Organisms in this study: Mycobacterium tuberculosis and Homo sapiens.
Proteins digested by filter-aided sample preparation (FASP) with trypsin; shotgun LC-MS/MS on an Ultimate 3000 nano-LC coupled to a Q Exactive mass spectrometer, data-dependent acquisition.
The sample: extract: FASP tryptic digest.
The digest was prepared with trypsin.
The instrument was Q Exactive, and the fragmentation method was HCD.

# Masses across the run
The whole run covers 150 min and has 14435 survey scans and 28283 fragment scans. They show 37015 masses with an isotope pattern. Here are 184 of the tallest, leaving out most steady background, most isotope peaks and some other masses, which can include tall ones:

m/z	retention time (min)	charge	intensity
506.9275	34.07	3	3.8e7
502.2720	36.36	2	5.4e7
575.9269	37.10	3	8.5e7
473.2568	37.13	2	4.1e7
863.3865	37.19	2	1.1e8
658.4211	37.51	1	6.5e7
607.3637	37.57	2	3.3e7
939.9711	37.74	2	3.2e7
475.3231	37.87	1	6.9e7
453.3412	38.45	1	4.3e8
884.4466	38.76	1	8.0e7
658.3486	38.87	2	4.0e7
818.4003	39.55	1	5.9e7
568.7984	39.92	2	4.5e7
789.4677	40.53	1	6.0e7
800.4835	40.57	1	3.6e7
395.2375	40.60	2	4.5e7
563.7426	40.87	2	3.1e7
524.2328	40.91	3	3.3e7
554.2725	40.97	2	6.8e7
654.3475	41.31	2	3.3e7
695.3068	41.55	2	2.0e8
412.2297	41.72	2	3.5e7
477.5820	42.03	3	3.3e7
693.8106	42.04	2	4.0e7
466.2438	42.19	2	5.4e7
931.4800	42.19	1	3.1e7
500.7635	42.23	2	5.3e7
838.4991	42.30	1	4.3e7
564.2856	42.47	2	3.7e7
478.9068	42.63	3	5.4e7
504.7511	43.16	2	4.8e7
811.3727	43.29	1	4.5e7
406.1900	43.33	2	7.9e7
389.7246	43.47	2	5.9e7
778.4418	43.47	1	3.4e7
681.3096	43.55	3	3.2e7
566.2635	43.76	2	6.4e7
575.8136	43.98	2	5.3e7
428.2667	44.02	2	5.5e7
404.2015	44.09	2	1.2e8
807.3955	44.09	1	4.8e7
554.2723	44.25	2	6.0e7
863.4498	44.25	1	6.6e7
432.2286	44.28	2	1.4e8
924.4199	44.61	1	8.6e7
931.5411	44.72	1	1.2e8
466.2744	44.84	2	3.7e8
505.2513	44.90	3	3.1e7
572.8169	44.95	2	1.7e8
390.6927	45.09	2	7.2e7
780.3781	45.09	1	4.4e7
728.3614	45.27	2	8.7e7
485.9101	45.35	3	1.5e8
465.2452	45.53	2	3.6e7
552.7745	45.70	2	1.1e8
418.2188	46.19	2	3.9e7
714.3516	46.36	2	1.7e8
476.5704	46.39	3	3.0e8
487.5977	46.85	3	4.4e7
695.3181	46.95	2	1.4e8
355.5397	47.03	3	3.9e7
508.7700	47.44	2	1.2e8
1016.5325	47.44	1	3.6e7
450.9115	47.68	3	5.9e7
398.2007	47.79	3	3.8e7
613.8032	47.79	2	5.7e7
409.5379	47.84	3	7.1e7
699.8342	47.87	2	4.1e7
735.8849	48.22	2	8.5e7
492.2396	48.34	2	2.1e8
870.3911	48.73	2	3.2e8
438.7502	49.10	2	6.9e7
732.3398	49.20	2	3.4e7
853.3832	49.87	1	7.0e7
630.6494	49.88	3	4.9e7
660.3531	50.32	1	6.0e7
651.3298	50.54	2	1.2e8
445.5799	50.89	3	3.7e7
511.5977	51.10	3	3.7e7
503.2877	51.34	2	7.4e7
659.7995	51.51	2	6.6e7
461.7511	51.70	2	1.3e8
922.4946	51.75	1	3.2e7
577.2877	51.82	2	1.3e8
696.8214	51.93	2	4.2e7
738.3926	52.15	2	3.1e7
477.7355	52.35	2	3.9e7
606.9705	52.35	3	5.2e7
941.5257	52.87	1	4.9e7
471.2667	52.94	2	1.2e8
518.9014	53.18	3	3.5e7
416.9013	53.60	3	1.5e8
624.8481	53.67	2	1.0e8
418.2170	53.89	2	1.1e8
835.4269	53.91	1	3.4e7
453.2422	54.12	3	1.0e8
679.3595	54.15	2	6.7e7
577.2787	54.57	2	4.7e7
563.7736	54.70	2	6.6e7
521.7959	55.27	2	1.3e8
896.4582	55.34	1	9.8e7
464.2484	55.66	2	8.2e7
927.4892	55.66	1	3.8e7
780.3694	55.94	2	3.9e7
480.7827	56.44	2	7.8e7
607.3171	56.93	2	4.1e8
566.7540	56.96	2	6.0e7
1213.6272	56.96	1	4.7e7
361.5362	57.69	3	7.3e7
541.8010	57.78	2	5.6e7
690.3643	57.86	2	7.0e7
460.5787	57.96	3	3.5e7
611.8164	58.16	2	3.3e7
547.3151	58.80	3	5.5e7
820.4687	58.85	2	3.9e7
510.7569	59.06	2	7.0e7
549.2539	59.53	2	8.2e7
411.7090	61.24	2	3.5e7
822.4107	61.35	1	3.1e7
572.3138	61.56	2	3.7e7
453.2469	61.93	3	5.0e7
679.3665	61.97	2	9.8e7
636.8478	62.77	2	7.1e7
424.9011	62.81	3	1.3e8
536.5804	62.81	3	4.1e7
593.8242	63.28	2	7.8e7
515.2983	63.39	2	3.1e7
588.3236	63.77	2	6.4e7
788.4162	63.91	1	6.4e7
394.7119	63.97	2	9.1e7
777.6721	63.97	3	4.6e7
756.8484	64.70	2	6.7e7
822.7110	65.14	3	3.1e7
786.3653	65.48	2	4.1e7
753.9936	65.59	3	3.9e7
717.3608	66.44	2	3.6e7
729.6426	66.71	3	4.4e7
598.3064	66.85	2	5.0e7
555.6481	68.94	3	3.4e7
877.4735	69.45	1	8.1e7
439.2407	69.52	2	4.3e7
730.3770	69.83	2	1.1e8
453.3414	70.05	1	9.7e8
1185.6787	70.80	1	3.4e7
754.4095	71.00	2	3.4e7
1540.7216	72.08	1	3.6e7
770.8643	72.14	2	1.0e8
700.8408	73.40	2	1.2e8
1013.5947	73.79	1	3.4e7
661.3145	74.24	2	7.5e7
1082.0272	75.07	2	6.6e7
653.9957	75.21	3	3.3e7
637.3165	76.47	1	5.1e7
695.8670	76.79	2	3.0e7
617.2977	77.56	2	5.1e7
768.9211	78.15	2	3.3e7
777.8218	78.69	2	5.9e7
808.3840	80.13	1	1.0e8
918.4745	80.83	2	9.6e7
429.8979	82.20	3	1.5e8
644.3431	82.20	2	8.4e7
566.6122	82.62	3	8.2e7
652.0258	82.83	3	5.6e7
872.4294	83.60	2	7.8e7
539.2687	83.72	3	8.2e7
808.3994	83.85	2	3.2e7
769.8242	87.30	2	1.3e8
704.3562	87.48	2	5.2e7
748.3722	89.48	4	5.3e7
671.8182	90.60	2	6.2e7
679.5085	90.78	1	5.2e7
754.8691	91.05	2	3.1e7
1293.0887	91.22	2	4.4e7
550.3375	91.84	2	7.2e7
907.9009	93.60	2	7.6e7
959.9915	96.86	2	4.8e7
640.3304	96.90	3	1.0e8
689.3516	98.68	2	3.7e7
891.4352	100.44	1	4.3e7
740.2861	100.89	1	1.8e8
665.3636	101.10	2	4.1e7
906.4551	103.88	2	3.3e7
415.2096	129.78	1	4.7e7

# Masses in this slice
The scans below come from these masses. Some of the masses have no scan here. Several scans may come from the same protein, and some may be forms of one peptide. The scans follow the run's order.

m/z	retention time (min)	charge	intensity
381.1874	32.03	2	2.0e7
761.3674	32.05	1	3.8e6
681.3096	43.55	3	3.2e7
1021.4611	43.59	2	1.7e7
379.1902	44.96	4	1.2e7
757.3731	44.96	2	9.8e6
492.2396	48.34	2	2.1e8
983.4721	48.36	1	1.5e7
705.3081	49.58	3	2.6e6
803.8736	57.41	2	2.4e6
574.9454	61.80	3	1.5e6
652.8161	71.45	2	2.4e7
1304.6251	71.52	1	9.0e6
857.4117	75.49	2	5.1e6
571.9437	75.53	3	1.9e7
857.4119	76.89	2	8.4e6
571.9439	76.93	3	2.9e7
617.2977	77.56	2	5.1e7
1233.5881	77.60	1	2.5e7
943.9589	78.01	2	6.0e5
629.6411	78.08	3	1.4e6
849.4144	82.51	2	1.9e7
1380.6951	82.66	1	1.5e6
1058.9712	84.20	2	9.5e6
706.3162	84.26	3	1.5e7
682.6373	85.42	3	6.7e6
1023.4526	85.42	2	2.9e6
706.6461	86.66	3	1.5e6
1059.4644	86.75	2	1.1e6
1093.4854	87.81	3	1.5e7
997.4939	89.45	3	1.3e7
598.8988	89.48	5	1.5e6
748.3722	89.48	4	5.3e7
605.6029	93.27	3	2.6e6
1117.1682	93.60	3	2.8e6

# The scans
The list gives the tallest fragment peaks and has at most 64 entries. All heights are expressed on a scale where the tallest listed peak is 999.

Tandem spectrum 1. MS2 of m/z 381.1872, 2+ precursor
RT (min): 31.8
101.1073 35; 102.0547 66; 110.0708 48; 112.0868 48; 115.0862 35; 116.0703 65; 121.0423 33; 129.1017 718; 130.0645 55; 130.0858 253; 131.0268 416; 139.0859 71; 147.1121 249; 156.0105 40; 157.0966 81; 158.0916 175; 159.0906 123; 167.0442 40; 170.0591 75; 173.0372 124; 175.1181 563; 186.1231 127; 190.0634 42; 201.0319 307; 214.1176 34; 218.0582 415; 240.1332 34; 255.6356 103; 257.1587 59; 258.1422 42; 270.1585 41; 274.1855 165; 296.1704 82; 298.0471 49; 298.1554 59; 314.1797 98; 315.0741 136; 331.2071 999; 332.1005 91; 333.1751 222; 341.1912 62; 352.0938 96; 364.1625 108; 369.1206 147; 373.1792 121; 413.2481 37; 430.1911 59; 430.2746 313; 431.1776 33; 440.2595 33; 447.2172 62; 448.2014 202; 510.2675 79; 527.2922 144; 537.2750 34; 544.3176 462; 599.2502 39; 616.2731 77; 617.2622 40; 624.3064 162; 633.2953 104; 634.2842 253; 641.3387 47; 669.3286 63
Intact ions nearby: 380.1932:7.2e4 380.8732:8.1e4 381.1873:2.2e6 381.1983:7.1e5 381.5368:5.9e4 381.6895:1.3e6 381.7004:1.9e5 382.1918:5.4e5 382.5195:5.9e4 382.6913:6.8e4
Sequence: CNNVGVR
Conf.: very high, 99%
Other candidates: -
Fragment matches: 112.09 = imm. R-NH3, 129.10 = int. VG-CO, 157.10 = int. VG, 158.09 = y_1-NH3+, 175.12 = y_1+, 186.12 = int. NV-CO, 190.06 = a_2+, 201.03 = b_2-NH3+, 214.12 = int. NV, 218.06 = b_2+, 257.16 = y_2-NH3+, 274.19 = y_2+, 314.18 = y_3-NH3+, 315.07 = b_3-NH3+, 331.21 = y_3+, 332.10 = b_3+, 413.25 = y_4-NH3+, 430.27 = y_4+, 527.29 = y_5-NH3+, 544.32 = y_5+, 641.34 = y_6-NH3+

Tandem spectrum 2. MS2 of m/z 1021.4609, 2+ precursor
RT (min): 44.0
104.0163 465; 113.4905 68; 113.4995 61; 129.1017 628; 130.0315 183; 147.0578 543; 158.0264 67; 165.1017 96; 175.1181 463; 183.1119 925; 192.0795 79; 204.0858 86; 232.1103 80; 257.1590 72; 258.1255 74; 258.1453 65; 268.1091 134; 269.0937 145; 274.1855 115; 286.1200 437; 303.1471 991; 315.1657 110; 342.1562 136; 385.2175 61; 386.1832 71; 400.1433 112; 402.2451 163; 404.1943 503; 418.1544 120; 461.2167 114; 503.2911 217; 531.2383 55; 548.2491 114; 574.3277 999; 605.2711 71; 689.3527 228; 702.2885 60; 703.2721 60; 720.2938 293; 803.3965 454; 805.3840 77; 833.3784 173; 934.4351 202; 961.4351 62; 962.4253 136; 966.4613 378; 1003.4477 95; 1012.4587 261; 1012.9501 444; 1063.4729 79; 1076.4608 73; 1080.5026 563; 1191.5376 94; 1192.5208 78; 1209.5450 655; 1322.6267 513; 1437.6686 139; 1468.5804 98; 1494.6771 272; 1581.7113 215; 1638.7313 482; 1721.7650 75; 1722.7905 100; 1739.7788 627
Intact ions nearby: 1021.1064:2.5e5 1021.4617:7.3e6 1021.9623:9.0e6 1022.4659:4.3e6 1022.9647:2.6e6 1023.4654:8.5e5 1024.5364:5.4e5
Sequence: C[+71.0371]KTGSGDIENYNDATQVR
Conf.: high, 90%
Other candidates: -
Fragment matches: 147.06 = a_1+, 175.12 = y_1+, 257.16 = y_2-NH3+, 274.19 = y_2+, 286.12 = b_2-NH3+, 303.15 = b_2+, 385.22 = y_3-NH3+, 386.18 = b_3-H2O+, 402.25 = y_3+, 404.19 = b_3+, 461.22 = b_4+, 503.29 = y_4+, 548.25 = b_5+, 574.33 = y_5+, 605.27 = b_6+, 689.35 = y_6+, 702.29 = b_7-H2O+, 703.27 = b_7-NH3+, 720.29 = b_7+, 803.40 = y_7+, 805.38 = a_8+, 833.38 = b_8+, 934.44 = y_17++, 962.43 = b_9+, 966.46 = y_8+, 1012.46 = precursor-H2O++, 1012.95 = precursor-NH3++, 1063.47 = y_9-NH3+, 1076.46 = b_10+, 1080.50 = y_9+, 1191.54 = y_10-H2O+, 1192.52 = y_10-NH3+, 1209.55 = y_10+, 1322.63 = y_11+, 1437.67 = y_12+, 1468.58 = b_13+, 1494.68 = y_13+, 1581.71 = y_14+, 1638.73 = y_15+, 1721.77 = y_16-H2O+, 1739.78 = y_16+

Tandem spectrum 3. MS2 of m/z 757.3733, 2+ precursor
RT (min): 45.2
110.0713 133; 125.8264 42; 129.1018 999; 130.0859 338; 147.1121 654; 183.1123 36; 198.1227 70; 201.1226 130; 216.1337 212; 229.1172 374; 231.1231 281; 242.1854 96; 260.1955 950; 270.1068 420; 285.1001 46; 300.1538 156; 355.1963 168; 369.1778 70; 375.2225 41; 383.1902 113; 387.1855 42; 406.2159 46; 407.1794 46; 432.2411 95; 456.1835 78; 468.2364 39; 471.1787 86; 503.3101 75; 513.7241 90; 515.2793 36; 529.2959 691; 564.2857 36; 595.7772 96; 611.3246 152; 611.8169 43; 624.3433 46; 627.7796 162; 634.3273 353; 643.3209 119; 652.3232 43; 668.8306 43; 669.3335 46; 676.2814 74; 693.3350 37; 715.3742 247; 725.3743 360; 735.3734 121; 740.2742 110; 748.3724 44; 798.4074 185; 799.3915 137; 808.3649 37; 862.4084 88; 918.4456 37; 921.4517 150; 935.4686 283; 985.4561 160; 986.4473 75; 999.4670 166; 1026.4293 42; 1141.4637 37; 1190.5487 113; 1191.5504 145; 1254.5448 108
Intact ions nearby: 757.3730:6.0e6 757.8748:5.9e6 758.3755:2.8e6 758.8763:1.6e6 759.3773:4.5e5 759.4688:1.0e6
Sequence: LDASKHM[+15.9949]WPGDIK
Conf.: low, 50%
Other candidates: IDASKHM[+15.9949]WPGDIK (low, 50%)
Fragment matches for the first candidate: 110.07 = imm. H, 129.10 = y_1-H2O+, 130.09 = y_1-NH3+, 147.11 = y_1+, 198.12 = int. SK-H2O, 201.12 = a_2+, 216.13 = int. SK, 229.12 = b_2+, 242.19 = y_2-H2O+, 260.20 = y_2+, 270.11 = int. PGD, 285.10 = int. HM[+15.9949], 300.15 = b_3+, 369.18 = b_4-H2O+, 375.22 = y_3+, 383.19 = int. PGDI, 387.19 = b_4+, 432.24 = y_4+, 456.18 = int. WPGD, 471.18 = int. HM[+15.9949]W, 515.28 = b_5+, 529.30 = y_5+, 564.29 = y_9++, 627.78 = b_11++, 634.33 = b_6-H2O+, 643.32 = y_11++, 715.37 = y_6+, 725.37 = precursor-CH4SO++, 735.37 = b_7-CH4SO+, 748.37 = precursor-H2O++, 798.41 = y_7-CH4SO+, 862.41 = y_7+, 921.45 = b_8-CH4SO+, 935.47 = y_8-CH4SO+, 985.46 = b_8+, 999.47 = y_8+, 1190.55 = b_11-CH4SO+, 1191.55 = b_11-CH4SO+ iso1, 1254.54 = b_11+

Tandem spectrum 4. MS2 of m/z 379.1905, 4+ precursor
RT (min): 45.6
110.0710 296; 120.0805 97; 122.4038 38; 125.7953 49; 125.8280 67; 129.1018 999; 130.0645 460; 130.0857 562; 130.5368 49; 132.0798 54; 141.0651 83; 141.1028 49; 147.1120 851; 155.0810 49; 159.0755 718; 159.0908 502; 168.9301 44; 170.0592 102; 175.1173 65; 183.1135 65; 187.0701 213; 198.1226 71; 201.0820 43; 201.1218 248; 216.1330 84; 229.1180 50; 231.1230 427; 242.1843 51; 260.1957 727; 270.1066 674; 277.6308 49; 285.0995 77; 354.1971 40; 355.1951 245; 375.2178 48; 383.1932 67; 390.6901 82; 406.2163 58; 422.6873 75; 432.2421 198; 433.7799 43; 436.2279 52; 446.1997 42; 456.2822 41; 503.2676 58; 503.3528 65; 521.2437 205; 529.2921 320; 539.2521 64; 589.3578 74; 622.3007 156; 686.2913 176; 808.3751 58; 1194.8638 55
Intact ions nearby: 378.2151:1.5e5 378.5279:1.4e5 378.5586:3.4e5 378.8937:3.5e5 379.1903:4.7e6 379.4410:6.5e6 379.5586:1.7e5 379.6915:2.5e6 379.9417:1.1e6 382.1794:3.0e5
Sequence: LDASKHM[+15.9949]WPGDIK
Conf.: low, 50%
Other candidates: IDASKHM[+15.9949]WPGDIK (low, 50%)
Fragment matches for the first candidate: 110.07 = imm. H, 129.10 = y_1-H2O+, 130.09 = y_1-NH3+, 147.11 = y_1+, 159.09 = imm. W, 201.12 = a_2+, 229.12 = b_2+, 242.18 = y_2-H2O+, 260.20 = y_2+, 270.11 = int. PGD, 375.22 = y_3+, 383.19 = int. PGDI, 432.24 = y_4+, 529.29 = y_5+

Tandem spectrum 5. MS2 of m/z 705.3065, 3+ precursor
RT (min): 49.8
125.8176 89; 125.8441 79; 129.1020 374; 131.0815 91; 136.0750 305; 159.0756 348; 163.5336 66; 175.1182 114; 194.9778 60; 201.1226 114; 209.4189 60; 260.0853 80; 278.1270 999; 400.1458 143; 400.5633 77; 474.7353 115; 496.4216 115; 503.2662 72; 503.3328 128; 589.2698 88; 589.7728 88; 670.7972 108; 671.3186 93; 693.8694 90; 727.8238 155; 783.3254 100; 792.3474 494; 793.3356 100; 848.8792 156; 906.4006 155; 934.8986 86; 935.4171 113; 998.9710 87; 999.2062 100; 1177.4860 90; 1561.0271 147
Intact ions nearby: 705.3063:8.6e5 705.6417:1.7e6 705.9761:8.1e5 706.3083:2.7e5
Sequence: TGSGDIENYNDATQVRDCR
Conf.: very high, 99%
Other candidates: -
Fragment matches: 131.08 = a_2+, 136.08 = imm. Y, 159.08 = b_2+, 175.12 = y_1+, 260.09 = int. SGD, 278.13 = y_2+, 400.15 = b_5-H2O+, 474.74 = y_8++, 589.27 = y_10++, 589.77 = y_10++ iso1, 670.80 = y_11++, 727.82 = y_12++, 792.35 = y_13++, 848.88 = y_14++, 906.40 = y_15++, 934.90 = y_16++

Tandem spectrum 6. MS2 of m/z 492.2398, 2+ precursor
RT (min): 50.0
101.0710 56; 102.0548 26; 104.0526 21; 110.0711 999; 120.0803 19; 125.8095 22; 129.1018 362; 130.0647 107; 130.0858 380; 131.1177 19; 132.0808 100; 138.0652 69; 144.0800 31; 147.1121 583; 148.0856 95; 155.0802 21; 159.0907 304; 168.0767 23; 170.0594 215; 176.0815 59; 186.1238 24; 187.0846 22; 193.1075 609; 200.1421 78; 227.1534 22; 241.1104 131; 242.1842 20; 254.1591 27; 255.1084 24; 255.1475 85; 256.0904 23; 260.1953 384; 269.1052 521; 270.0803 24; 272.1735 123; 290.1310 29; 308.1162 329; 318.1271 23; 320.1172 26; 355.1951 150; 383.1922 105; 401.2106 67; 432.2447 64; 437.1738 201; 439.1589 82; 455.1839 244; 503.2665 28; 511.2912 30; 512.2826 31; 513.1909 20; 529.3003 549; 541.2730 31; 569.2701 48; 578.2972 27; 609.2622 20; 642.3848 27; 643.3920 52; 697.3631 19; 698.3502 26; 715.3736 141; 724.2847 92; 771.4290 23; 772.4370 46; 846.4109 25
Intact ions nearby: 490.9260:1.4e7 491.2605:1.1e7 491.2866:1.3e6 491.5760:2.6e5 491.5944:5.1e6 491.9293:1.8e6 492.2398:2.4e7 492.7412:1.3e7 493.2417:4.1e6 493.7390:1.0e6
Sequence: HMWPGDIK
Conf.: very high, 99%
Other candidates: -
Fragment matches: 104.05 = imm. M, 110.07 = imm. H, 129.10 = y_1-H2O+, 130.09 = y_1-NH3+, 147.11 = y_1+, 155.08 = int. PG, 159.09 = imm. W, 241.11 = a_2+, 242.18 = y_2-H2O+, 260.20 = y_2+, 269.11 = b_2+, 290.13 = int. MW-CO, 318.13 = int. MW, 383.19 = int. PGDI, 432.24 = y_4+, 437.17 = b_3-H2O+, 455.18 = b_3+, 529.30 = y_5+, 609.26 = b_5+, 697.36 = y_6-H2O+, 698.35 = y_6-NH3+, 715.37 = y_6+, 724.28 = b_6+, 846.41 = y_7+

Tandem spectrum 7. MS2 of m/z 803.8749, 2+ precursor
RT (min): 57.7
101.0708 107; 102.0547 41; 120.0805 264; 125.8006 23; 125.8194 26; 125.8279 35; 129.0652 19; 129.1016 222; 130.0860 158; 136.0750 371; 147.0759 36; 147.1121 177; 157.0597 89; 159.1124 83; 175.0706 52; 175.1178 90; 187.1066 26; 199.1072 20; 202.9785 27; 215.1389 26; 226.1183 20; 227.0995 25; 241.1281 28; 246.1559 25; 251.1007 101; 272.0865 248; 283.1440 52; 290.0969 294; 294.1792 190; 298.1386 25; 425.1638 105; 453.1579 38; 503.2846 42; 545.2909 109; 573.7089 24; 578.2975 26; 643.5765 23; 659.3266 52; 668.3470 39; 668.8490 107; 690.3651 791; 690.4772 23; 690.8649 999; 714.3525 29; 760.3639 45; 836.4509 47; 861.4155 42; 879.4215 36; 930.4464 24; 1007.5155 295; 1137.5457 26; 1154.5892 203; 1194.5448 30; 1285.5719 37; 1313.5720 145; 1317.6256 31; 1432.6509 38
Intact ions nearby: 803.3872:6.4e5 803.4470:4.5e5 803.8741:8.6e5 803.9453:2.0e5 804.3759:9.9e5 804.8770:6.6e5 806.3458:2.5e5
Sequence: SSDYFGNGRVTEFK
Conf.: very high, 99%
Other candidates: -
Fragment matches: 102.05 = imm. E, 120.08 = imm. F, 129.10 = y_1-H2O+, 130.09 = y_1-NH3+, 136.08 = imm. Y, 147.08 = a_2+, 147.11 = y_1+, 157.06 = b_2-H2O+, 175.07 = b_2+, 272.09 = b_3-H2O+, 290.10 = b_3+, 294.18 = y_2+, 425.16 = a_4+, 453.16 = b_4+, 659.33 = y_11++, 760.36 = y_13++, 836.45 = y_7+, 1007.52 = y_9+, 1137.55 = y_10-NH3+, 1154.59 = y_10+, 1285.57 = a_12+, 1313.57 = b_12+

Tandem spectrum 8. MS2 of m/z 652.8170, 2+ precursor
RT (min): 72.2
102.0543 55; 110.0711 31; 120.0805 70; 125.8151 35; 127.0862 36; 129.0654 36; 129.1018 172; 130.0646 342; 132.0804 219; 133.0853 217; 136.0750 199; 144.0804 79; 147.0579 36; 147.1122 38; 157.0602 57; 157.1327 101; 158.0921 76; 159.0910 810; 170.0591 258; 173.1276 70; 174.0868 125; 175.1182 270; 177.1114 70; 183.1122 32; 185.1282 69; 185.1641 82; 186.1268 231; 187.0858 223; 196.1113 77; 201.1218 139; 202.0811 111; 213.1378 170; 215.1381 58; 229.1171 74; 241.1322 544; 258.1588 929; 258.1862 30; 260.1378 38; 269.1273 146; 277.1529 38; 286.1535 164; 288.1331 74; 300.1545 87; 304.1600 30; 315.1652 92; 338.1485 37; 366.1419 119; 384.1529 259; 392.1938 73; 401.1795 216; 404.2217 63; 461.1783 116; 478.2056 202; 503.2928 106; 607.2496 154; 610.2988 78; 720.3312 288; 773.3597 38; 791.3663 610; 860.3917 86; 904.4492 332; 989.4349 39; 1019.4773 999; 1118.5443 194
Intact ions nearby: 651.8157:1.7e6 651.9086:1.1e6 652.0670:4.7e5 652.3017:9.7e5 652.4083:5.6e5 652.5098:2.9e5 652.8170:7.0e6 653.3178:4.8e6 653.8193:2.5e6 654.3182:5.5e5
Sequence: WVDIALEC[+71.0371]ER
Conf.: high, 90%
Other candidates: -
Fragment matches: 102.05 = imm. E, 157.13 = int. IA-CO, 158.09 = y_1-NH3+, 159.09 = imm. W, 175.12 = y_1+, 185.13 = int. IA, 201.12 = int. DI-CO, 229.12 = int. DI, 258.16 = a_2+, 286.15 = b_2+, 300.15 = int. DIA, 304.16 = y_2+, 401.18 = b_3+, 461.18 = y_3-NH3+, 478.21 = y_3+, 607.25 = y_4+, 720.33 = y_5+, 773.36 = y_6-H2O+, 791.37 = y_6+, 904.45 = y_7+, 1019.48 = y_8+, 1118.54 = y_9+

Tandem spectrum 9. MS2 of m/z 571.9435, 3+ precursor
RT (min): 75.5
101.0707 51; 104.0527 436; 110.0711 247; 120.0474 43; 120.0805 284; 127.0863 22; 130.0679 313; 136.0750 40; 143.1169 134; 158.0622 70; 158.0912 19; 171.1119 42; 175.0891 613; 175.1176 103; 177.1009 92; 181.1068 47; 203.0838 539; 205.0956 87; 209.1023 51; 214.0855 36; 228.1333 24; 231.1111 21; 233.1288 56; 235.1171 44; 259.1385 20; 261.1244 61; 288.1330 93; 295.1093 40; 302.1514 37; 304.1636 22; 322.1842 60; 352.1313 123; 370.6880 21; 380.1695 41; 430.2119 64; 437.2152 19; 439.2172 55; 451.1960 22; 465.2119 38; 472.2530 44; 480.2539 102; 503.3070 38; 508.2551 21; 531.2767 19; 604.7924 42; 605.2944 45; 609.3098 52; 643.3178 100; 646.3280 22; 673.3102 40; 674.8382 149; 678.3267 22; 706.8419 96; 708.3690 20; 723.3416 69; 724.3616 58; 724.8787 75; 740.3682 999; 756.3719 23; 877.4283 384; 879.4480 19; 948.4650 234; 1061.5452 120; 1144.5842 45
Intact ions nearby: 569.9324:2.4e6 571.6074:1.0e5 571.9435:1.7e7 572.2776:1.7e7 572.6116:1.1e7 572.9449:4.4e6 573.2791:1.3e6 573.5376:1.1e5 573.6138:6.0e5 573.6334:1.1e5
Sequence: MAVGFM[+15.9949]LAHPYGFTR
Conf.: very high, 99%
Other candidates: -
Fragment matches: 104.05 = imm. M, 110.07 = imm. H, 120.08 = imm. F, 136.08 = imm. Y, 143.12 = int. AV-CO, 158.09 = y_1-NH3+, 171.11 = int. AV, 175.09 = a_2+, 175.12 = y_1+, 177.10 = int. GF-CO, 181.11 = int. AH-CO, 203.08 = b_2+, 205.10 = int. GF, 209.10 = int. AH, 228.13 = int. AVG, 233.13 = int. M[+15.9949]L-CO, 235.12 = int. HP, 259.14 = y_2-NH3+, 261.12 = int. M[+15.9949]L, 295.11 = int. FM[+15.9949], 302.15 = b_3+, 304.16 = int. VGF, 322.18 = int. LAH, 352.13 = int. GFM[+15.9949], 370.69 = y_6++, 430.21 = y_7-H2O++, 439.22 = y_7++, 451.20 = int. VGFM[+15.9949], 465.21 = int. GFM[+15.9949]L, 480.25 = y_4+, 531.28 = y_9++, 604.79 = y_10++, 605.29 = y_10++ iso1, 643.32 = y_5+, 646.33 = y_11-CH4SO++, 674.84 = y_12-CH4SO++, 678.33 = y_11++, 706.84 = y_12++, 723.34 = y_6-NH3+, 740.37 = y_6+, 756.37 = y_13++, 877.43 = y_7+, 948.47 = y_8+, 1061.55 = y_9+, 1144.58 = y_10-CH4SO+

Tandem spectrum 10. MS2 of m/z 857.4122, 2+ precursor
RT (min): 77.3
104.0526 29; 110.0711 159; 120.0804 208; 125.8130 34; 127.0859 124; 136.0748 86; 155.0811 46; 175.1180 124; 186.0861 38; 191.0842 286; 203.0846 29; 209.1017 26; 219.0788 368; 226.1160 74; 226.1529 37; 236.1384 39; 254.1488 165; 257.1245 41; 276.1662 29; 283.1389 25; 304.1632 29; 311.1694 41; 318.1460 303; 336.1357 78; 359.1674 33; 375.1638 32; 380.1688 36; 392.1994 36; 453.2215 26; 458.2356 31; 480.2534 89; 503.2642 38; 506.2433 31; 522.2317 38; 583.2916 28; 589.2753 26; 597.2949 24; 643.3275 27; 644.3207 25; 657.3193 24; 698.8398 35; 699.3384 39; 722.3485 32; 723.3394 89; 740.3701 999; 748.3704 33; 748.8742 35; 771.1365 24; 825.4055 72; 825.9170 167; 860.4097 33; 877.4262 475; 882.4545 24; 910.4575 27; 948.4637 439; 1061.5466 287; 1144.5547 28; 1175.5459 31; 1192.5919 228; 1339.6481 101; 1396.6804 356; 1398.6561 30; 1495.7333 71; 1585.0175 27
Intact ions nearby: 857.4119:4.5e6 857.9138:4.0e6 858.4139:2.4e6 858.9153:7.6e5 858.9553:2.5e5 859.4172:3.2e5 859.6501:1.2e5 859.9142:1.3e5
The same neutral mass as scan 9, at another charge, but 2 min later. A modification may sit on another residue here, which would move the fragments between the two sites. Shared peaks include that scan's y_1+, y_4+, y_5+, y_6+, y_7+, y_8+ and y_9+.
Sequence: M[+15.9949]AVGFMLAHPYGFTR
Conf.: very high, 99%
Other candidates: -
Fragment matches: 104.05 = imm. M, 110.07 = imm. H, 120.08 = imm. F, 136.07 = imm. Y, 155.08 = b_2-CH4SO+, 175.12 = y_1+, 191.08 = a_2+, 209.10 = int. AH, 219.08 = b_2+, 254.15 = b_3-CH4SO+, 276.17 = y_2+, 304.16 = int. VGF, 311.17 = b_4-CH4SO+, 318.15 = b_3+, 336.14 = int. GFM, 375.16 = b_4+, 392.20 = int. FML, 453.22 = int. MLAH, 458.24 = b_5-CH4SO+, 480.25 = y_4+, 522.23 = b_5+, 589.28 = b_6-CH4SO+, 643.33 = y_5+, 698.84 = y_12++, 699.34 = y_12++ iso1, 722.35 = y_6-H2O+, 723.34 = y_6-NH3+, 740.37 = y_6+, 748.37 = y_13++, 748.87 = y_13++ iso1, 860.41 = y_7-NH3+, 877.43 = y_7+, 910.46 = b_9-CH4SO+, 948.46 = y_8+, 1061.55 = y_9+, 1175.55 = y_10-NH3+, 1192.59 = y_10+, 1339.65 = y_11+, 1396.68 = y_12+, 1495.73 = y_13+

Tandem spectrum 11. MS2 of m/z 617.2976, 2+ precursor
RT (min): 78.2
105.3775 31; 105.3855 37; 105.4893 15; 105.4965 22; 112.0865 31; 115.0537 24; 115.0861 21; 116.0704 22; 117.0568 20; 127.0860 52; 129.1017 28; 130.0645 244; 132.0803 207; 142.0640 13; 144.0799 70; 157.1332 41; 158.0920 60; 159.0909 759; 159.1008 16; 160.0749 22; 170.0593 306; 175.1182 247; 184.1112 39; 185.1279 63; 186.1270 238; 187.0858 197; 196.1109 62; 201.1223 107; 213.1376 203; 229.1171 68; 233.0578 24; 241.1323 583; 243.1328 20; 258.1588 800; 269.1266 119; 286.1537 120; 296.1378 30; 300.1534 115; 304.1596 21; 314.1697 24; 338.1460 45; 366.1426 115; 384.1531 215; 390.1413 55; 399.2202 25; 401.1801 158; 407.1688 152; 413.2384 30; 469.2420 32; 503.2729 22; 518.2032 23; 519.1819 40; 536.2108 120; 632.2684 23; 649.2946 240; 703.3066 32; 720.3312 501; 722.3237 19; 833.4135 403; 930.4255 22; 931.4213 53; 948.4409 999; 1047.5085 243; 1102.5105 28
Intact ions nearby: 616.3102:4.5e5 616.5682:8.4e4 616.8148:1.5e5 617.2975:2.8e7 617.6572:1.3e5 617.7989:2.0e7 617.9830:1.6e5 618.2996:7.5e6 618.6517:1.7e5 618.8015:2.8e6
Against scan 8, this peptide measures about 71.04 Da lighter. The peaks in common include that scan's b_2+, b_3+, y_1+ and y_2+. Moved by the same mass: scan 8's y_3+ to 407.17, y_4+ to 536.21, y_5+ to 649.29, y_6+ to 720.33, y_7+ to 833.41.
Sequence: WVDIALECER
Conf.: very high, 99%
Other candidates: -
Fragment matches: 112.09 = imm. R-NH3, 157.13 = int. IA-CO, 158.09 = y_1-NH3+, 159.09 = imm. W, 175.12 = y_1+, 185.13 = int. IA, 201.12 = int. DI-CO, 229.12 = int. DI, 233.06 = int. EC, 243.13 = int. LE, 258.16 = a_2+, 286.15 = b_2+, 300.15 = int. DIA, 304.16 = y_2+, 314.17 = int. ALE, 390.14 = y_3-NH3+, 399.22 = int. VDIA, 401.18 = b_3+, 407.17 = y_3+, 413.24 = int. DIAL, 518.20 = y_4-H2O+, 519.18 = y_4-NH3+, 536.21 = y_4+, 632.27 = y_5-NH3+, 649.29 = y_5+, 703.31 = y_6-NH3+, 720.33 = y_6+, 833.41 = y_7+, 931.42 = y_8-NH3+, 948.44 = y_8+, 1047.51 = y_9+

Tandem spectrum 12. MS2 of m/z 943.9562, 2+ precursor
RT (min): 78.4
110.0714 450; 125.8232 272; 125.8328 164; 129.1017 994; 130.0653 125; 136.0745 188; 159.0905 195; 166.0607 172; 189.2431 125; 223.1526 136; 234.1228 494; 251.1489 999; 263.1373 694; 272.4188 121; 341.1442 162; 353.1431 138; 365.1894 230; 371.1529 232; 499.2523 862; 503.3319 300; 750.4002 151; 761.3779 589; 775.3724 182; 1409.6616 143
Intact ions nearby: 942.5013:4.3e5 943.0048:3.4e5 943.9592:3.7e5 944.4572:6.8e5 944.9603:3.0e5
Sequence: LHNLNSNWFPEGSKPF
Conf.: high, 90%
Other candidates: -
Fragment matches: 110.07 = imm. H, 159.09 = imm. W, 223.15 = a_2+, 251.15 = b_2+, 263.14 = y_2+, 365.19 = b_3+, 371.15 = int. PEGS, 761.38 = y_7+, 775.37 = b_7-H2O+, 1409.66 = b_12+

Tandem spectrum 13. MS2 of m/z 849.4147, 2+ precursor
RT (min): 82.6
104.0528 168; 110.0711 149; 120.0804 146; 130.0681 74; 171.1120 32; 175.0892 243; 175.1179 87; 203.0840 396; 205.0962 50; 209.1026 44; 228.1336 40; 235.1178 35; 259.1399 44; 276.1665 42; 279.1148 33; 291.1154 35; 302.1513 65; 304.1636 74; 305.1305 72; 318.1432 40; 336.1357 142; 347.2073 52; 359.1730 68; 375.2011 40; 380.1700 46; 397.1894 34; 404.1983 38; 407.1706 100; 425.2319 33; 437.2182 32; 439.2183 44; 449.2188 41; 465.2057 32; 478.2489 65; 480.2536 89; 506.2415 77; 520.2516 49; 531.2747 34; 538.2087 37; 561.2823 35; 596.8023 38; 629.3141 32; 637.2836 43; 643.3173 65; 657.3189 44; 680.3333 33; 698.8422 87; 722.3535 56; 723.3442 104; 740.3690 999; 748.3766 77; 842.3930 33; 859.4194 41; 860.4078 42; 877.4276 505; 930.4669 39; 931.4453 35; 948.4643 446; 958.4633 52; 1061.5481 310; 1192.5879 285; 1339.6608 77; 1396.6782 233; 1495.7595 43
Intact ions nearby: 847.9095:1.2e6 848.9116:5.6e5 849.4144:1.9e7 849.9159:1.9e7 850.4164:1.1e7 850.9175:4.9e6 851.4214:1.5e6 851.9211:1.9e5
Relative to scan 9, the neutral mass is about 15.99 Da lighter. The peaks in common include scan 9's y_4+, y_5+, y_6+, y_7+, y_7++, y_8+, y_9+ and y_9++. Shifted by that mass, divided by the ion's charge: scan 9's y_10++ to 596.80, y_12++ to 698.84, y_13++ to 748.38.
Sequence: MAVGFMLAHPYGFTR
Conf.: very high, 99%
Other candidates: -
Fragment matches: 104.05 = imm. M, 110.07 = imm. H, 120.08 = imm. F, 171.11 = int. AV, 175.09 = a_2+, 175.12 = y_1+, 203.08 = b_2+, 205.10 = int. GF, 209.10 = int. AH, 228.13 = int. AVG, 235.12 = int. HP, 259.14 = y_2-NH3+, 276.17 = y_2+, 279.11 = int. FM, 302.15 = b_3+, 304.16 = int. VGF, 318.14 = int. PYG, 336.14 = int. GFM, 359.17 = b_4+, 375.20 = int. AVGF, 439.22 = y_7++, 449.22 = int. GFML, 478.25 = a_5+, 480.25 = y_4+, 506.24 = b_5+, 531.27 = y_9++, 596.80 = y_10++, 637.28 = b_6+, 643.32 = y_5+, 698.84 = y_12++, 722.35 = y_6-H2O+, 723.34 = y_6-NH3+, 740.37 = y_6+, 748.38 = y_13++, 859.42 = y_7-H2O+, 860.41 = y_7-NH3+, 877.43 = y_7+, 930.47 = a_9+, 931.45 = y_8-NH3+, 948.46 = y_8+, 958.46 = b_9+, 1061.55 = y_9+, 1192.59 = y_10+, 1339.66 = y_11+, 1396.68 = y_12+

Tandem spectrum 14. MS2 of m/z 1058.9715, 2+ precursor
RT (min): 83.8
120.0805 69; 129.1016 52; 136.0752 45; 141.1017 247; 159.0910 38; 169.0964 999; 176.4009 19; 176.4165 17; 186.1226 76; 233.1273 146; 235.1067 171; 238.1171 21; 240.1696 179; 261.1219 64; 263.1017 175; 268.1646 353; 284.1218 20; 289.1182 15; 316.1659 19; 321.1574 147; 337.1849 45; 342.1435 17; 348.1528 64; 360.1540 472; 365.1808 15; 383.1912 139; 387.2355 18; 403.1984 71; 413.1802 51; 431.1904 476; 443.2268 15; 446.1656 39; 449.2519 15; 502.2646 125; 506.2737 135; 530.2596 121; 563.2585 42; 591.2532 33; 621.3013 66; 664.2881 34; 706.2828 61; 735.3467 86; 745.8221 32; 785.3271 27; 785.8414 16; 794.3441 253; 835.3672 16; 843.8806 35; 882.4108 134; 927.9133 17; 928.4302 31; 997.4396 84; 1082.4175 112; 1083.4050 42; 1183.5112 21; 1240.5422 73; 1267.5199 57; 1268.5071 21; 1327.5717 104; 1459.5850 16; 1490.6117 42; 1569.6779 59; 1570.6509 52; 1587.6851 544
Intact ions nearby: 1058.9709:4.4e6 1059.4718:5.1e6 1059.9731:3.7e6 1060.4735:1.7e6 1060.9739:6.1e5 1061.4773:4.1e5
Sequence: DFPAVPYSGWDFNDGKC[+71.0371]K
Conf.: moderate, 75%
Other candidates: other (very low, 25%)
Fragment matches: 120.08 = imm. F, 129.10 = y_1-H2O+, 136.08 = imm. Y, 141.10 = int. PA-CO, 159.09 = imm. W, 169.10 = int. PA, 186.12 = int. GK, 233.13 = int. PY-CO, 235.11 = a_2+, 261.12 = int. PY, 263.10 = b_2+, 268.16 = int. PAV, 316.17 = int. FPA, 321.16 = y_2+, 342.14 = b_3-H2O+, 348.15 = int. PYS, 360.15 = b_3+, 403.20 = a_4+, 413.18 = b_4-H2O+, 431.19 = b_4+, 446.17 = int. SGWD, 449.25 = y_3+, 502.26 = a_5+, 506.27 = y_4+, 530.26 = b_5+, 591.25 = int. PYSGW, 621.30 = y_5+, 664.29 = y_11++, 706.28 = int. PYSGWD, 735.35 = y_6+, 745.82 = y_12++, 785.84 = y_13-NH3++, 794.34 = y_13++, 835.37 = y_14-NH3++, 843.88 = y_14++, 882.41 = y_7+, 997.44 = y_8+, 1183.51 = y_9+, 1240.54 = y_10+, 1327.57 = y_11+, 1569.68 = y_13-H2O+, 1570.65 = y_13-NH3+, 1587.69 = y_13+

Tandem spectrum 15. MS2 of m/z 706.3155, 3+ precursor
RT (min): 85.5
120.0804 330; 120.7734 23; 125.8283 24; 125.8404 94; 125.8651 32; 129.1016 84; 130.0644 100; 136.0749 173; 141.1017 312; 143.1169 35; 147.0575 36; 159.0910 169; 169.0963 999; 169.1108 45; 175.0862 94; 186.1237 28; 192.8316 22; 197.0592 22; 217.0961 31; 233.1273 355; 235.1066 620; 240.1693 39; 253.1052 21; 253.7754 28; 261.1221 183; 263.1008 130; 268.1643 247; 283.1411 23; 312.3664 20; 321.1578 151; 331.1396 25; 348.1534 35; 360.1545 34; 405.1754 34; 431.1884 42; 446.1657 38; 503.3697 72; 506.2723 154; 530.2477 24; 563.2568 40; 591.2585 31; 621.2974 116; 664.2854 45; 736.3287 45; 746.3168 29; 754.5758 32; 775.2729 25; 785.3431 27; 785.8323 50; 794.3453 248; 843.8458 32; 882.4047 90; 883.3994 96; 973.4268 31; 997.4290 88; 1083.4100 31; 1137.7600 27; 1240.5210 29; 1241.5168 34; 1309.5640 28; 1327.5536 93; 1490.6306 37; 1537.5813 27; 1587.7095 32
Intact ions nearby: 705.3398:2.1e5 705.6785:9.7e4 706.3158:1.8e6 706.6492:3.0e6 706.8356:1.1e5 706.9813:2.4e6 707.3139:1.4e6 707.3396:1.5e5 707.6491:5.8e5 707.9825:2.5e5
Sequence: DFPAVPYSGWDFNDGKC[+71.0371]K
Conf.: moderate, 75%
Other candidates: other (very low, 25%)
Fragment matches: 120.08 = imm. F, 129.10 = y_1-H2O+, 136.07 = imm. Y, 141.10 = int. PA-CO, 159.09 = imm. W, 169.10 = int. PA, 186.12 = int. GK, 233.13 = int. PY-CO, 235.11 = a_2+, 261.12 = int. PY, 263.10 = b_2+, 268.16 = int. PAV, 321.16 = y_2+, 331.14 = int. SGW, 348.15 = int. PYS, 360.15 = b_3+, 405.18 = int. PYSG, 431.19 = b_4+, 446.17 = int. SGWD, 506.27 = y_4+, 530.25 = b_5+, 621.30 = y_5+, 664.29 = y_11++, 785.34 = y_13-H2O++, 785.83 = y_13-NH3++, 794.35 = y_13++, 882.40 = y_7+, 997.43 = y_8+, 1240.52 = y_10+, 1241.52 = y_10+ iso1, 1309.56 = y_11-H2O+, 1327.55 = y_11+, 1490.63 = y_12+, 1587.71 = y_13+

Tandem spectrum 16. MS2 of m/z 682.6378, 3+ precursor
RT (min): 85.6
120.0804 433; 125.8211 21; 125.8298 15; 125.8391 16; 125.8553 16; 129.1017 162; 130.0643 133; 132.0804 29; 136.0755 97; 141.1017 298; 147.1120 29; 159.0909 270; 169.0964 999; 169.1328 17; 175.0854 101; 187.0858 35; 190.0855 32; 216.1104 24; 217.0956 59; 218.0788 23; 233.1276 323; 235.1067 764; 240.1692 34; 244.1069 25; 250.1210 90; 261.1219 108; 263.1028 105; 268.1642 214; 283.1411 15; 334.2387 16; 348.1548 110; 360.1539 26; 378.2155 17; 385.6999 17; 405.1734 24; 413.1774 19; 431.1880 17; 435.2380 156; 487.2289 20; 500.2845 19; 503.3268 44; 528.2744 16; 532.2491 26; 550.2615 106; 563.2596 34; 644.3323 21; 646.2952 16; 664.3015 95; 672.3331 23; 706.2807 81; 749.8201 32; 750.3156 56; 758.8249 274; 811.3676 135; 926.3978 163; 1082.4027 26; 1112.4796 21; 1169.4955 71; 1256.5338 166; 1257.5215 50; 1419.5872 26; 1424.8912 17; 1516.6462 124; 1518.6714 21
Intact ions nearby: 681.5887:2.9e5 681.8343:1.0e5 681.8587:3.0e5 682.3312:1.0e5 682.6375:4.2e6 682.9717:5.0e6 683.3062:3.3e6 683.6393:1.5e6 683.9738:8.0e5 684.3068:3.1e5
Sequence: DFPAVPYSGWDFNDGKCK
Conf.: very high, 99%
Other candidates: -
Fragment matches: 120.08 = imm. F, 129.10 = y_1-H2O+, 136.08 = imm. Y, 141.10 = int. PA-CO, 147.11 = y_1+, 159.09 = imm. W, 169.10 = int. PA, 216.11 = int. GW-CO, 233.13 = int. PY-CO, 235.11 = a_2+, 244.11 = int. GW, 250.12 = y_2+, 261.12 = int. PY, 263.10 = b_2+, 268.16 = int. PAV, 348.15 = int. PYS, 360.15 = b_3+, 378.22 = y_3+, 405.17 = int. PYSG, 413.18 = b_4-H2O+, 431.19 = b_4+, 435.24 = y_4+, 532.25 = y_5-H2O+, 550.26 = y_5+, 646.30 = y_6-H2O+, 664.30 = y_6+, 706.28 = int. PYSGWD, 749.82 = y_13-H2O++, 750.32 = y_13-NH3++, 758.82 = y_13++, 811.37 = y_7+, 926.40 = y_8+, 1112.48 = y_9+, 1169.50 = y_10+, 1256.53 = y_11+, 1419.59 = y_12+, 1516.65 = y_13+

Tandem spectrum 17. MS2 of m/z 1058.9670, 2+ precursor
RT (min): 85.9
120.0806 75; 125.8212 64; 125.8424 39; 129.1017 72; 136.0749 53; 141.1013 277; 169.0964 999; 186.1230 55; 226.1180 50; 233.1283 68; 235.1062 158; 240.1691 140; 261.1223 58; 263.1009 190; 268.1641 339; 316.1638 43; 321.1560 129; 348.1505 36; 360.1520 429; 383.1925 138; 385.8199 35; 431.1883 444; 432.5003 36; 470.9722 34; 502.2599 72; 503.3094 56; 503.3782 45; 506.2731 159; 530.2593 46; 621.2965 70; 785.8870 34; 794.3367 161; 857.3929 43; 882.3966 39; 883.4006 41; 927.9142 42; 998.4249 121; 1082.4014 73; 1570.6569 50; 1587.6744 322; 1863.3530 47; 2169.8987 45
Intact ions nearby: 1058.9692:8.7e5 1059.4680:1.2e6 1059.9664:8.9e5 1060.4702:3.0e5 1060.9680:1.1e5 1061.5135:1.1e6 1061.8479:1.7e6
Sequence: DFPAVPYSGWDFNDGKC[+71.0371]K
Conf.: low, 40%
Other candidates: other (low, 60%)
Fragment matches: 120.08 = imm. F, 129.10 = y_1-H2O+, 136.07 = imm. Y, 141.10 = int. PA-CO, 169.10 = int. PA, 186.12 = int. GK, 233.13 = int. PY-CO, 235.11 = a_2+, 261.12 = int. PY, 263.10 = b_2+, 268.16 = int. PAV, 316.16 = int. FPA, 321.16 = y_2+, 348.15 = int. PYS, 360.15 = b_3+, 431.19 = b_4+, 502.26 = a_5+, 506.27 = y_4+, 530.26 = b_5+, 621.30 = y_5+, 794.34 = y_13++, 882.40 = y_7+, 883.40 = y_7+ iso1, 927.91 = y_16++, 1570.66 = y_13-NH3+, 1587.67 = y_13+

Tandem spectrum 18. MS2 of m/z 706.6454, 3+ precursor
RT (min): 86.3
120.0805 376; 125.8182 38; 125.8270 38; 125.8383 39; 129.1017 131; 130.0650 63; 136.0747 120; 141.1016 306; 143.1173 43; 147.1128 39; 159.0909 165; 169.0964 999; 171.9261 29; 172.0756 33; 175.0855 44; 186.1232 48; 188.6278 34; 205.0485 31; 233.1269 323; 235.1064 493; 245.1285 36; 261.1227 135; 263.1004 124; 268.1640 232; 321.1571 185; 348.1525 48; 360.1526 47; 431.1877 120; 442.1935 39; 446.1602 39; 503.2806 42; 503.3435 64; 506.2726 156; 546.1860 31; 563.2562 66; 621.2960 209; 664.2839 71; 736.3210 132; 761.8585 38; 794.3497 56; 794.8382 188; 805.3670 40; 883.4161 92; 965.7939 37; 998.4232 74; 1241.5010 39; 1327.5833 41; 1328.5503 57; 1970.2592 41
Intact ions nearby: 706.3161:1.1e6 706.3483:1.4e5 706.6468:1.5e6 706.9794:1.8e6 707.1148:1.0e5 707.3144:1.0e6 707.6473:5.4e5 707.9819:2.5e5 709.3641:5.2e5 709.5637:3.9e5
Relative to scan 16, the neutral mass is about 72.02 Da heavier. The peaks in common include that scan's b_2+, b_3+, b_4+ and y_1+. Shifted by that mass, divided by the ion's charge: that scan's y_6+ to 736.32, y_8+ to 998.42, y_10+ to 1241.50, y_11+ to 1328.55, y_13++ to 794.84.
Sequence: DFPAVPYSGWDFNDGK[+72.0211]CK
Conf.: moderate, 70%
Other candidates: other (very low, 30%)
Fragment matches: 120.08 = imm. F, 129.10 = y_1-H2O+, 136.07 = imm. Y, 147.11 = y_1+, 159.09 = imm. W, 235.11 = a_2+, 263.10 = b_2+, 268.16 = int. PAV, 348.15 = int. PYS, 360.15 = b_3+, 431.19 = b_4+, 442.19 = y_7++, 446.16 = int. SGWD, 736.32 = y_6+, 794.84 = y_13++, 998.42 = y_8+, 1241.50 = y_10+, 1328.55 = y_11+

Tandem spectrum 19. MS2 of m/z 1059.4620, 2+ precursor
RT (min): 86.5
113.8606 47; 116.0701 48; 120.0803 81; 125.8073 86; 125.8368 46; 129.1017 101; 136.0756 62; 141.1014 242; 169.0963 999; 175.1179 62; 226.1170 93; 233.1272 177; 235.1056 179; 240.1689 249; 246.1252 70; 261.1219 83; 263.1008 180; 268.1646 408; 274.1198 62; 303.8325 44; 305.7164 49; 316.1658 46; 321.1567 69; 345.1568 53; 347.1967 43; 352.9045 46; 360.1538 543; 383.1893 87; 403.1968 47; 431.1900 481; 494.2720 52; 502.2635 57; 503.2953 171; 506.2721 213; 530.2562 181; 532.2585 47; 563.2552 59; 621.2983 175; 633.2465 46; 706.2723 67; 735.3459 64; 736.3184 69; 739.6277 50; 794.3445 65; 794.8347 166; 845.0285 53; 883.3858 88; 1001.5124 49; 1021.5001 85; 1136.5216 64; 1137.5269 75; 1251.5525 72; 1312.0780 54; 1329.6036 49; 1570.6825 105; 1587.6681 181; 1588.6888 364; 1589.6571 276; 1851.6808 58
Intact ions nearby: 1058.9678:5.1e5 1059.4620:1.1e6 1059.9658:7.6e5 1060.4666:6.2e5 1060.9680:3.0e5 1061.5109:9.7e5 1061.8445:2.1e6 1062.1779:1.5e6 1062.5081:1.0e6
Sequence: DFPAVPYSGWDFNDGK[+72.0211]CK
Conf.: very low, 25%
Other candidates: DFPAVPYSGWDFNDGKCK[+72.0211] (very low, 15%); other (low, 60%)
Fragment matches for the first candidate: 120.08 = imm. F, 129.10 = y_1-H2O+, 136.08 = imm. Y, 235.11 = a_2+, 263.10 = b_2+, 268.16 = int. PAV, 316.17 = int. FPA, 360.15 = b_3+, 403.20 = a_4+, 431.19 = b_4+, 502.26 = a_5+, 530.26 = b_5+, 736.32 = y_6+, 794.83 = y_13++, 883.39 = y_7+

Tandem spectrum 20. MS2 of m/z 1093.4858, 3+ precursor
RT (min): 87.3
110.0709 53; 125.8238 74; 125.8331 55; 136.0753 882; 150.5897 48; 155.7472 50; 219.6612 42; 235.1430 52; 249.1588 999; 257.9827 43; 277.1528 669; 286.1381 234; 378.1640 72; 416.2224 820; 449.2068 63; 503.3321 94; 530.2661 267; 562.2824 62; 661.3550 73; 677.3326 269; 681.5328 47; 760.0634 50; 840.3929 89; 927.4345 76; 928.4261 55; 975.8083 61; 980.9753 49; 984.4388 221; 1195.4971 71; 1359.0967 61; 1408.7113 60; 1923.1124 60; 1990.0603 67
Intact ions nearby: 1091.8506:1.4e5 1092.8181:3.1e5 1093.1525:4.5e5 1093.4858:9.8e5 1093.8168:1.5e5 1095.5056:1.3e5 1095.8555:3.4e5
Sequence: IYVDAVINHMCGNAVSAGTSSTCGSYFNPGSR
Conf.: high, 90%
Other candidates: -
Fragment matches: 110.07 = imm. H, 136.08 = imm. Y, 249.16 = a_2+, 277.15 = b_2+, 286.14 = int. VDA, 378.16 = int. YVD, 416.22 = y_4+, 530.27 = y_5+, 562.28 = b_5+, 661.36 = b_6+, 677.33 = y_6+, 840.39 = y_7+, 927.43 = y_8+, 984.44 = y_9+, 1359.10 = y_27++

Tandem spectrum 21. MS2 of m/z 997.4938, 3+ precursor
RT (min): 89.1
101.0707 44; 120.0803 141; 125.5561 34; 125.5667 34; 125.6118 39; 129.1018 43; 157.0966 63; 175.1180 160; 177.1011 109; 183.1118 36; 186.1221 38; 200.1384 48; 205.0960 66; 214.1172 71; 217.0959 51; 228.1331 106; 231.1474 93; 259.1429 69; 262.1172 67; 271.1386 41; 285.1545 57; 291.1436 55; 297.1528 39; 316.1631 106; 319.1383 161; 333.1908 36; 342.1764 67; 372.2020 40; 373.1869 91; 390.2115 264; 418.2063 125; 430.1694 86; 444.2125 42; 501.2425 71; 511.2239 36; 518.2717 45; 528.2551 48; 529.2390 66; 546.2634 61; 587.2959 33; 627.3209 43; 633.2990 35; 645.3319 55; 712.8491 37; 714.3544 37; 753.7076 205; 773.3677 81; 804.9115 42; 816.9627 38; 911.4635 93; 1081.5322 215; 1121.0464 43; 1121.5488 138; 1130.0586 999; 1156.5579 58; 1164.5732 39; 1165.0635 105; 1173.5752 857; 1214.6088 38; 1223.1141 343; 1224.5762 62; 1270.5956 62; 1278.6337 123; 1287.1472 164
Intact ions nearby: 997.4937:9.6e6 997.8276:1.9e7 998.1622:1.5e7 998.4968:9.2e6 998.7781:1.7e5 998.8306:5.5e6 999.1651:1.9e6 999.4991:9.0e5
Sequence: GFGGVQVSPPNENVAIHNPFRPWWER
Conf.: very high, 99%
Other candidates: -
Fragment matches: 101.07 = imm. Q, 120.08 = imm. F, 129.10 = int. GV-CO, 157.10 = int. GV, 175.12 = y_1+, 177.10 = a_2+, 186.12 = int. NV-CO, 200.14 = int. VQ-CO, 205.10 = b_2+, 214.12 = int. NV, 228.13 = int. VQ, 262.12 = b_3+, 285.15 = int. GVQ, 291.14 = a_4+, 319.14 = b_4+, 342.18 = int. GGVQ, 390.21 = a_5+, 418.21 = b_5+, 518.27 = a_6+, 528.26 = b_6-H2O+, 529.24 = b_6-NH3+, 546.26 = b_6+, 587.30 = y_8++, 627.32 = b_7-H2O+, 645.33 = b_7+, 712.85 = y_10++, 714.35 = b_8-H2O+, 773.37 = y_5+, 804.91 = y_12++, 911.46 = y_14++, 1081.53 = y_17++, 1121.05 = y_18-H2O++, 1121.55 = y_18-NH3++, 1130.06 = y_18++, 1156.56 = y_8-NH3+, 1164.57 = y_19-H2O++, 1165.06 = y_19-NH3++, 1223.11 = y_20++, 1270.60 = y_9-NH3+, 1278.63 = y_21-NH3++, 1287.15 = y_21++

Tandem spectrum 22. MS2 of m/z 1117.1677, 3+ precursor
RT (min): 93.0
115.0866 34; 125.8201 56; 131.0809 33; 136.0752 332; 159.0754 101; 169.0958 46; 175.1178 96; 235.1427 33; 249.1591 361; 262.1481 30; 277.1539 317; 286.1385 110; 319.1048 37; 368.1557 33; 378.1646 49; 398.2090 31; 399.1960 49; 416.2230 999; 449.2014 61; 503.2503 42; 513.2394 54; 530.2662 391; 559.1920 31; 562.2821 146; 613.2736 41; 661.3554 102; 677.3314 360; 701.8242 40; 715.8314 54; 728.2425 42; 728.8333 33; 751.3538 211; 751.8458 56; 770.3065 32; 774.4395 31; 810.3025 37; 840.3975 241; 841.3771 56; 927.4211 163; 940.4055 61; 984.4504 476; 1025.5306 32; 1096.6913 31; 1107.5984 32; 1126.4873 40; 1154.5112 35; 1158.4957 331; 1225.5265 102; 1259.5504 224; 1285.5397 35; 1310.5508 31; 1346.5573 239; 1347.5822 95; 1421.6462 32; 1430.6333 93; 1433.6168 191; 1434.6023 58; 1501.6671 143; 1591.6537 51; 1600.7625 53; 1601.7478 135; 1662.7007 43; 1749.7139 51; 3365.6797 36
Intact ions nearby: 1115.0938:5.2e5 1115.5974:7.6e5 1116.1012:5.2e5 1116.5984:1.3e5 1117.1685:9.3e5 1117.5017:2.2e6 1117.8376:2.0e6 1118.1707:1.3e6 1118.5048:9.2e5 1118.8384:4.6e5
Compared with scan 20, the neutral mass is about 71.05 Da heavier. The peaks in common include scan 20's b_5+, b_6+, y_4+, y_5+, y_6+, y_7+, y_8+ and y_9+.
Sequence: IYVDAVINHMCGNAVSAGTSSTC[+71.0371]GSYFNPGSR
Conf.: high, 90%
Other candidates: -
Fragment matches: 131.08 = int. SA-CO, 136.08 = imm. Y, 159.08 = int. SA, 175.12 = y_1+, 249.16 = a_2+, 262.15 = y_2+, 277.15 = b_2+, 286.14 = int. VDA, 319.10 = int. C[+71.0371]GS, 378.16 = int. YVD, 398.21 = y_4-H2O+, 399.20 = y_4-NH3+, 416.22 = y_4+, 449.20 = int. YVDA, 513.24 = y_5-NH3+, 530.27 = y_5+, 562.28 = b_5+, 661.36 = b_6+, 677.33 = y_6+, 715.83 = b_13++, 751.35 = b_14++, 774.44 = b_7+, 840.40 = y_7+, 927.42 = y_8+, 984.45 = y_9+, 1025.53 = b_9+, 1158.50 = y_10+, 1259.55 = y_11+, 1346.56 = y_12+, 1421.65 = y_28-NH3++, 1430.63 = b_13+, 1433.62 = y_13+, 1501.67 = b_14+, 1591.65 = y_15+, 1600.76 = b_15+, 1662.70 = y_16+

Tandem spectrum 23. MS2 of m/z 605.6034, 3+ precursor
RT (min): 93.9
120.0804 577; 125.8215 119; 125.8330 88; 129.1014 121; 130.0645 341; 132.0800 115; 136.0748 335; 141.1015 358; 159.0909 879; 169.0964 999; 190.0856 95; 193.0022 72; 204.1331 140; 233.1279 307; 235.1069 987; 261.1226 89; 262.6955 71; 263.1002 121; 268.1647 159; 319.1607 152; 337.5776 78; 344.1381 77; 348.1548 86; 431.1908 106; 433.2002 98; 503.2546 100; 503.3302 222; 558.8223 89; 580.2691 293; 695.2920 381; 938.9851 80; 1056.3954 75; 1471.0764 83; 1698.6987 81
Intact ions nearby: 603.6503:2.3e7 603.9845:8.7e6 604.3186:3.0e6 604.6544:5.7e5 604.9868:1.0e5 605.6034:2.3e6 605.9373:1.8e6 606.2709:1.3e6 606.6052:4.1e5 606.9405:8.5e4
Relative to scan 16, this peptide measures about 231.10 Da lighter. Recurring here: that scan's b_2+ and b_4+. Moved by the same mass: scan 16's y_4+ to 204.13 (y_2+ here), y_5+ to 319.16 (y_3+ here), y_6+ to 433.20 (y_4+ here), y_7+ to 580.27 (y_5+ here), y_8+ to 695.29 (y_6+ here).
Sequence: DFPAVPYSGWDFNDGK
Conf.: high, 90%
Other candidates: -
Fragment matches: 120.08 = imm. F, 129.10 = y_1-H2O+, 136.07 = imm. Y, 141.10 = int. PA-CO, 159.09 = imm. W, 169.10 = int. PA, 204.13 = y_2+, 233.13 = int. PY-CO, 235.11 = a_2+, 261.12 = int. PY, 263.10 = b_2+, 268.16 = int. PAV, 319.16 = y_3+, 348.15 = y_6++, 431.19 = b_4+, 433.20 = y_4+, 580.27 = y_5+, 695.29 = y_6+

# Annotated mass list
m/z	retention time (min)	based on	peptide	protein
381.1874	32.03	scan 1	CNNVGVR	AMY1A (or a close relative)
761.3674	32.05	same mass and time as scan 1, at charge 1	CNNVGVR	AMY1A (or a close relative)
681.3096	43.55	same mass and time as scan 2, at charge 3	C[+71.0371]KTGSGDIENYNDATQVR	AMY1A (or a close relative)
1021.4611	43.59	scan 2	C[+71.0371]KTGSGDIENYNDATQVR	AMY1A (or a close relative)
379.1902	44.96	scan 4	LDASKHM[+15.9949]WPGDIK (I or L uncertain)	AMY1A (or a close relative)
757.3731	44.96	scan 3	LDASKHM[+15.9949]WPGDIK (I or L uncertain)	AMY1A (or a close relative)
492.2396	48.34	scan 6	HMWPGDIK	AMY1A (or a close relative)
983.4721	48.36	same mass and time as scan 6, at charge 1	HMWPGDIK	AMY1A (or a close relative)
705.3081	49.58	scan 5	TGSGDIENYNDATQVRDCR	AMY1A (or a close relative)
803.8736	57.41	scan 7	SSDYFGNGRVTEFK	AMY1A (or a close relative)
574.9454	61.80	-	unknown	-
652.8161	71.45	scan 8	WVDIALEC[+71.0371]ER	AMY1A (or a close relative)
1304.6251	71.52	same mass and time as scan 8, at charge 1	WVDIALEC[+71.0371]ER	AMY1A (or a close relative)
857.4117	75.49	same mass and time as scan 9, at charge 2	MAVGFM[+15.9949]LAHPYGFTR	AMY1A (or a close relative)
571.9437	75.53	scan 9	MAVGFM[+15.9949]LAHPYGFTR	AMY1A (or a close relative)
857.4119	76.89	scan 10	M[+15.9949]AVGFMLAHPYGFTR	AMY1A (or a close relative)
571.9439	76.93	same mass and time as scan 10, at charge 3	M[+15.9949]AVGFMLAHPYGFTR	AMY1A (or a close relative)
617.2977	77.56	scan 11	WVDIALECER	AMY1A (or a close relative)
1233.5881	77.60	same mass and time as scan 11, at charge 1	WVDIALECER	AMY1A (or a close relative)
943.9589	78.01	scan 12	LHNLNSNWFPEGSKPF	AMY1A
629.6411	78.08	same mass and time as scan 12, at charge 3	LHNLNSNWFPEGSKPF	AMY1A
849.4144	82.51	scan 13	MAVGFMLAHPYGFTR	AMY1A (or a close relative)
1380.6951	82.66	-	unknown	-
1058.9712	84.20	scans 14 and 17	DFPAVPYSGWDFNDGKC[+71.0371]K (uncertain)	AMY1A (or a close relative), if the peptide is right
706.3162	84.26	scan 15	DFPAVPYSGWDFNDGKC[+71.0371]K (uncertain)	AMY1A (or a close relative), if the peptide is right
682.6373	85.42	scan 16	DFPAVPYSGWDFNDGKCK	AMY1A (or a close relative)
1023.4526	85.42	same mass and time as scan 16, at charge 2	DFPAVPYSGWDFNDGKCK	AMY1A (or a close relative)
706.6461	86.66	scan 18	DFPAVPYSGWDFNDGK[+72.0211]CK (uncertain)	AMY1A (or a close relative), if the peptide is right
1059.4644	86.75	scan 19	DFPAVPYSGWDFNDGK[+72.0211]CK (only a guess)	AMY1A (or a close relative), if the peptide is right
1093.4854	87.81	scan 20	IYVDAVINHMCGNAVSAGTSSTCGSYFNPGSR	AMY1A (or a close relative)
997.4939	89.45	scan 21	GFGGVQVSPPNENVAIHNPFRPWWER	AMY1A (or a close relative)
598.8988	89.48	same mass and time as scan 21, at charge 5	GFGGVQVSPPNENVAIHNPFRPWWER	AMY1A (or a close relative)
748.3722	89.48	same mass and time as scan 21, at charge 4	GFGGVQVSPPNENVAIHNPFRPWWER	AMY1A (or a close relative)
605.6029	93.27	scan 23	DFPAVPYSGWDFNDGK	AMY1A (or a close relative)
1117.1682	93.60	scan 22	IYVDAVINHMCGNAVSAGTSSTC[+71.0371]GSYFNPGSR	AMY1A (or a close relative)

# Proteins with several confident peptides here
- Scans 1, 2, 3, 4, 5, 6, 7, 8, 9, 10, 11, 12, 13, 16, 20, 21, 22 and 23: 13 peptides of Alpha-amylase 1A (AMY1A, P0DUB6). These scans cover residues 36-45, 51-76, 101-176, 211-223, 229-244, 259-272 and 338-352 of its 511 residues. 12 of the peptides could also come from a close relative. Scans 14, 15, 17, 18 and 19 may belong here too.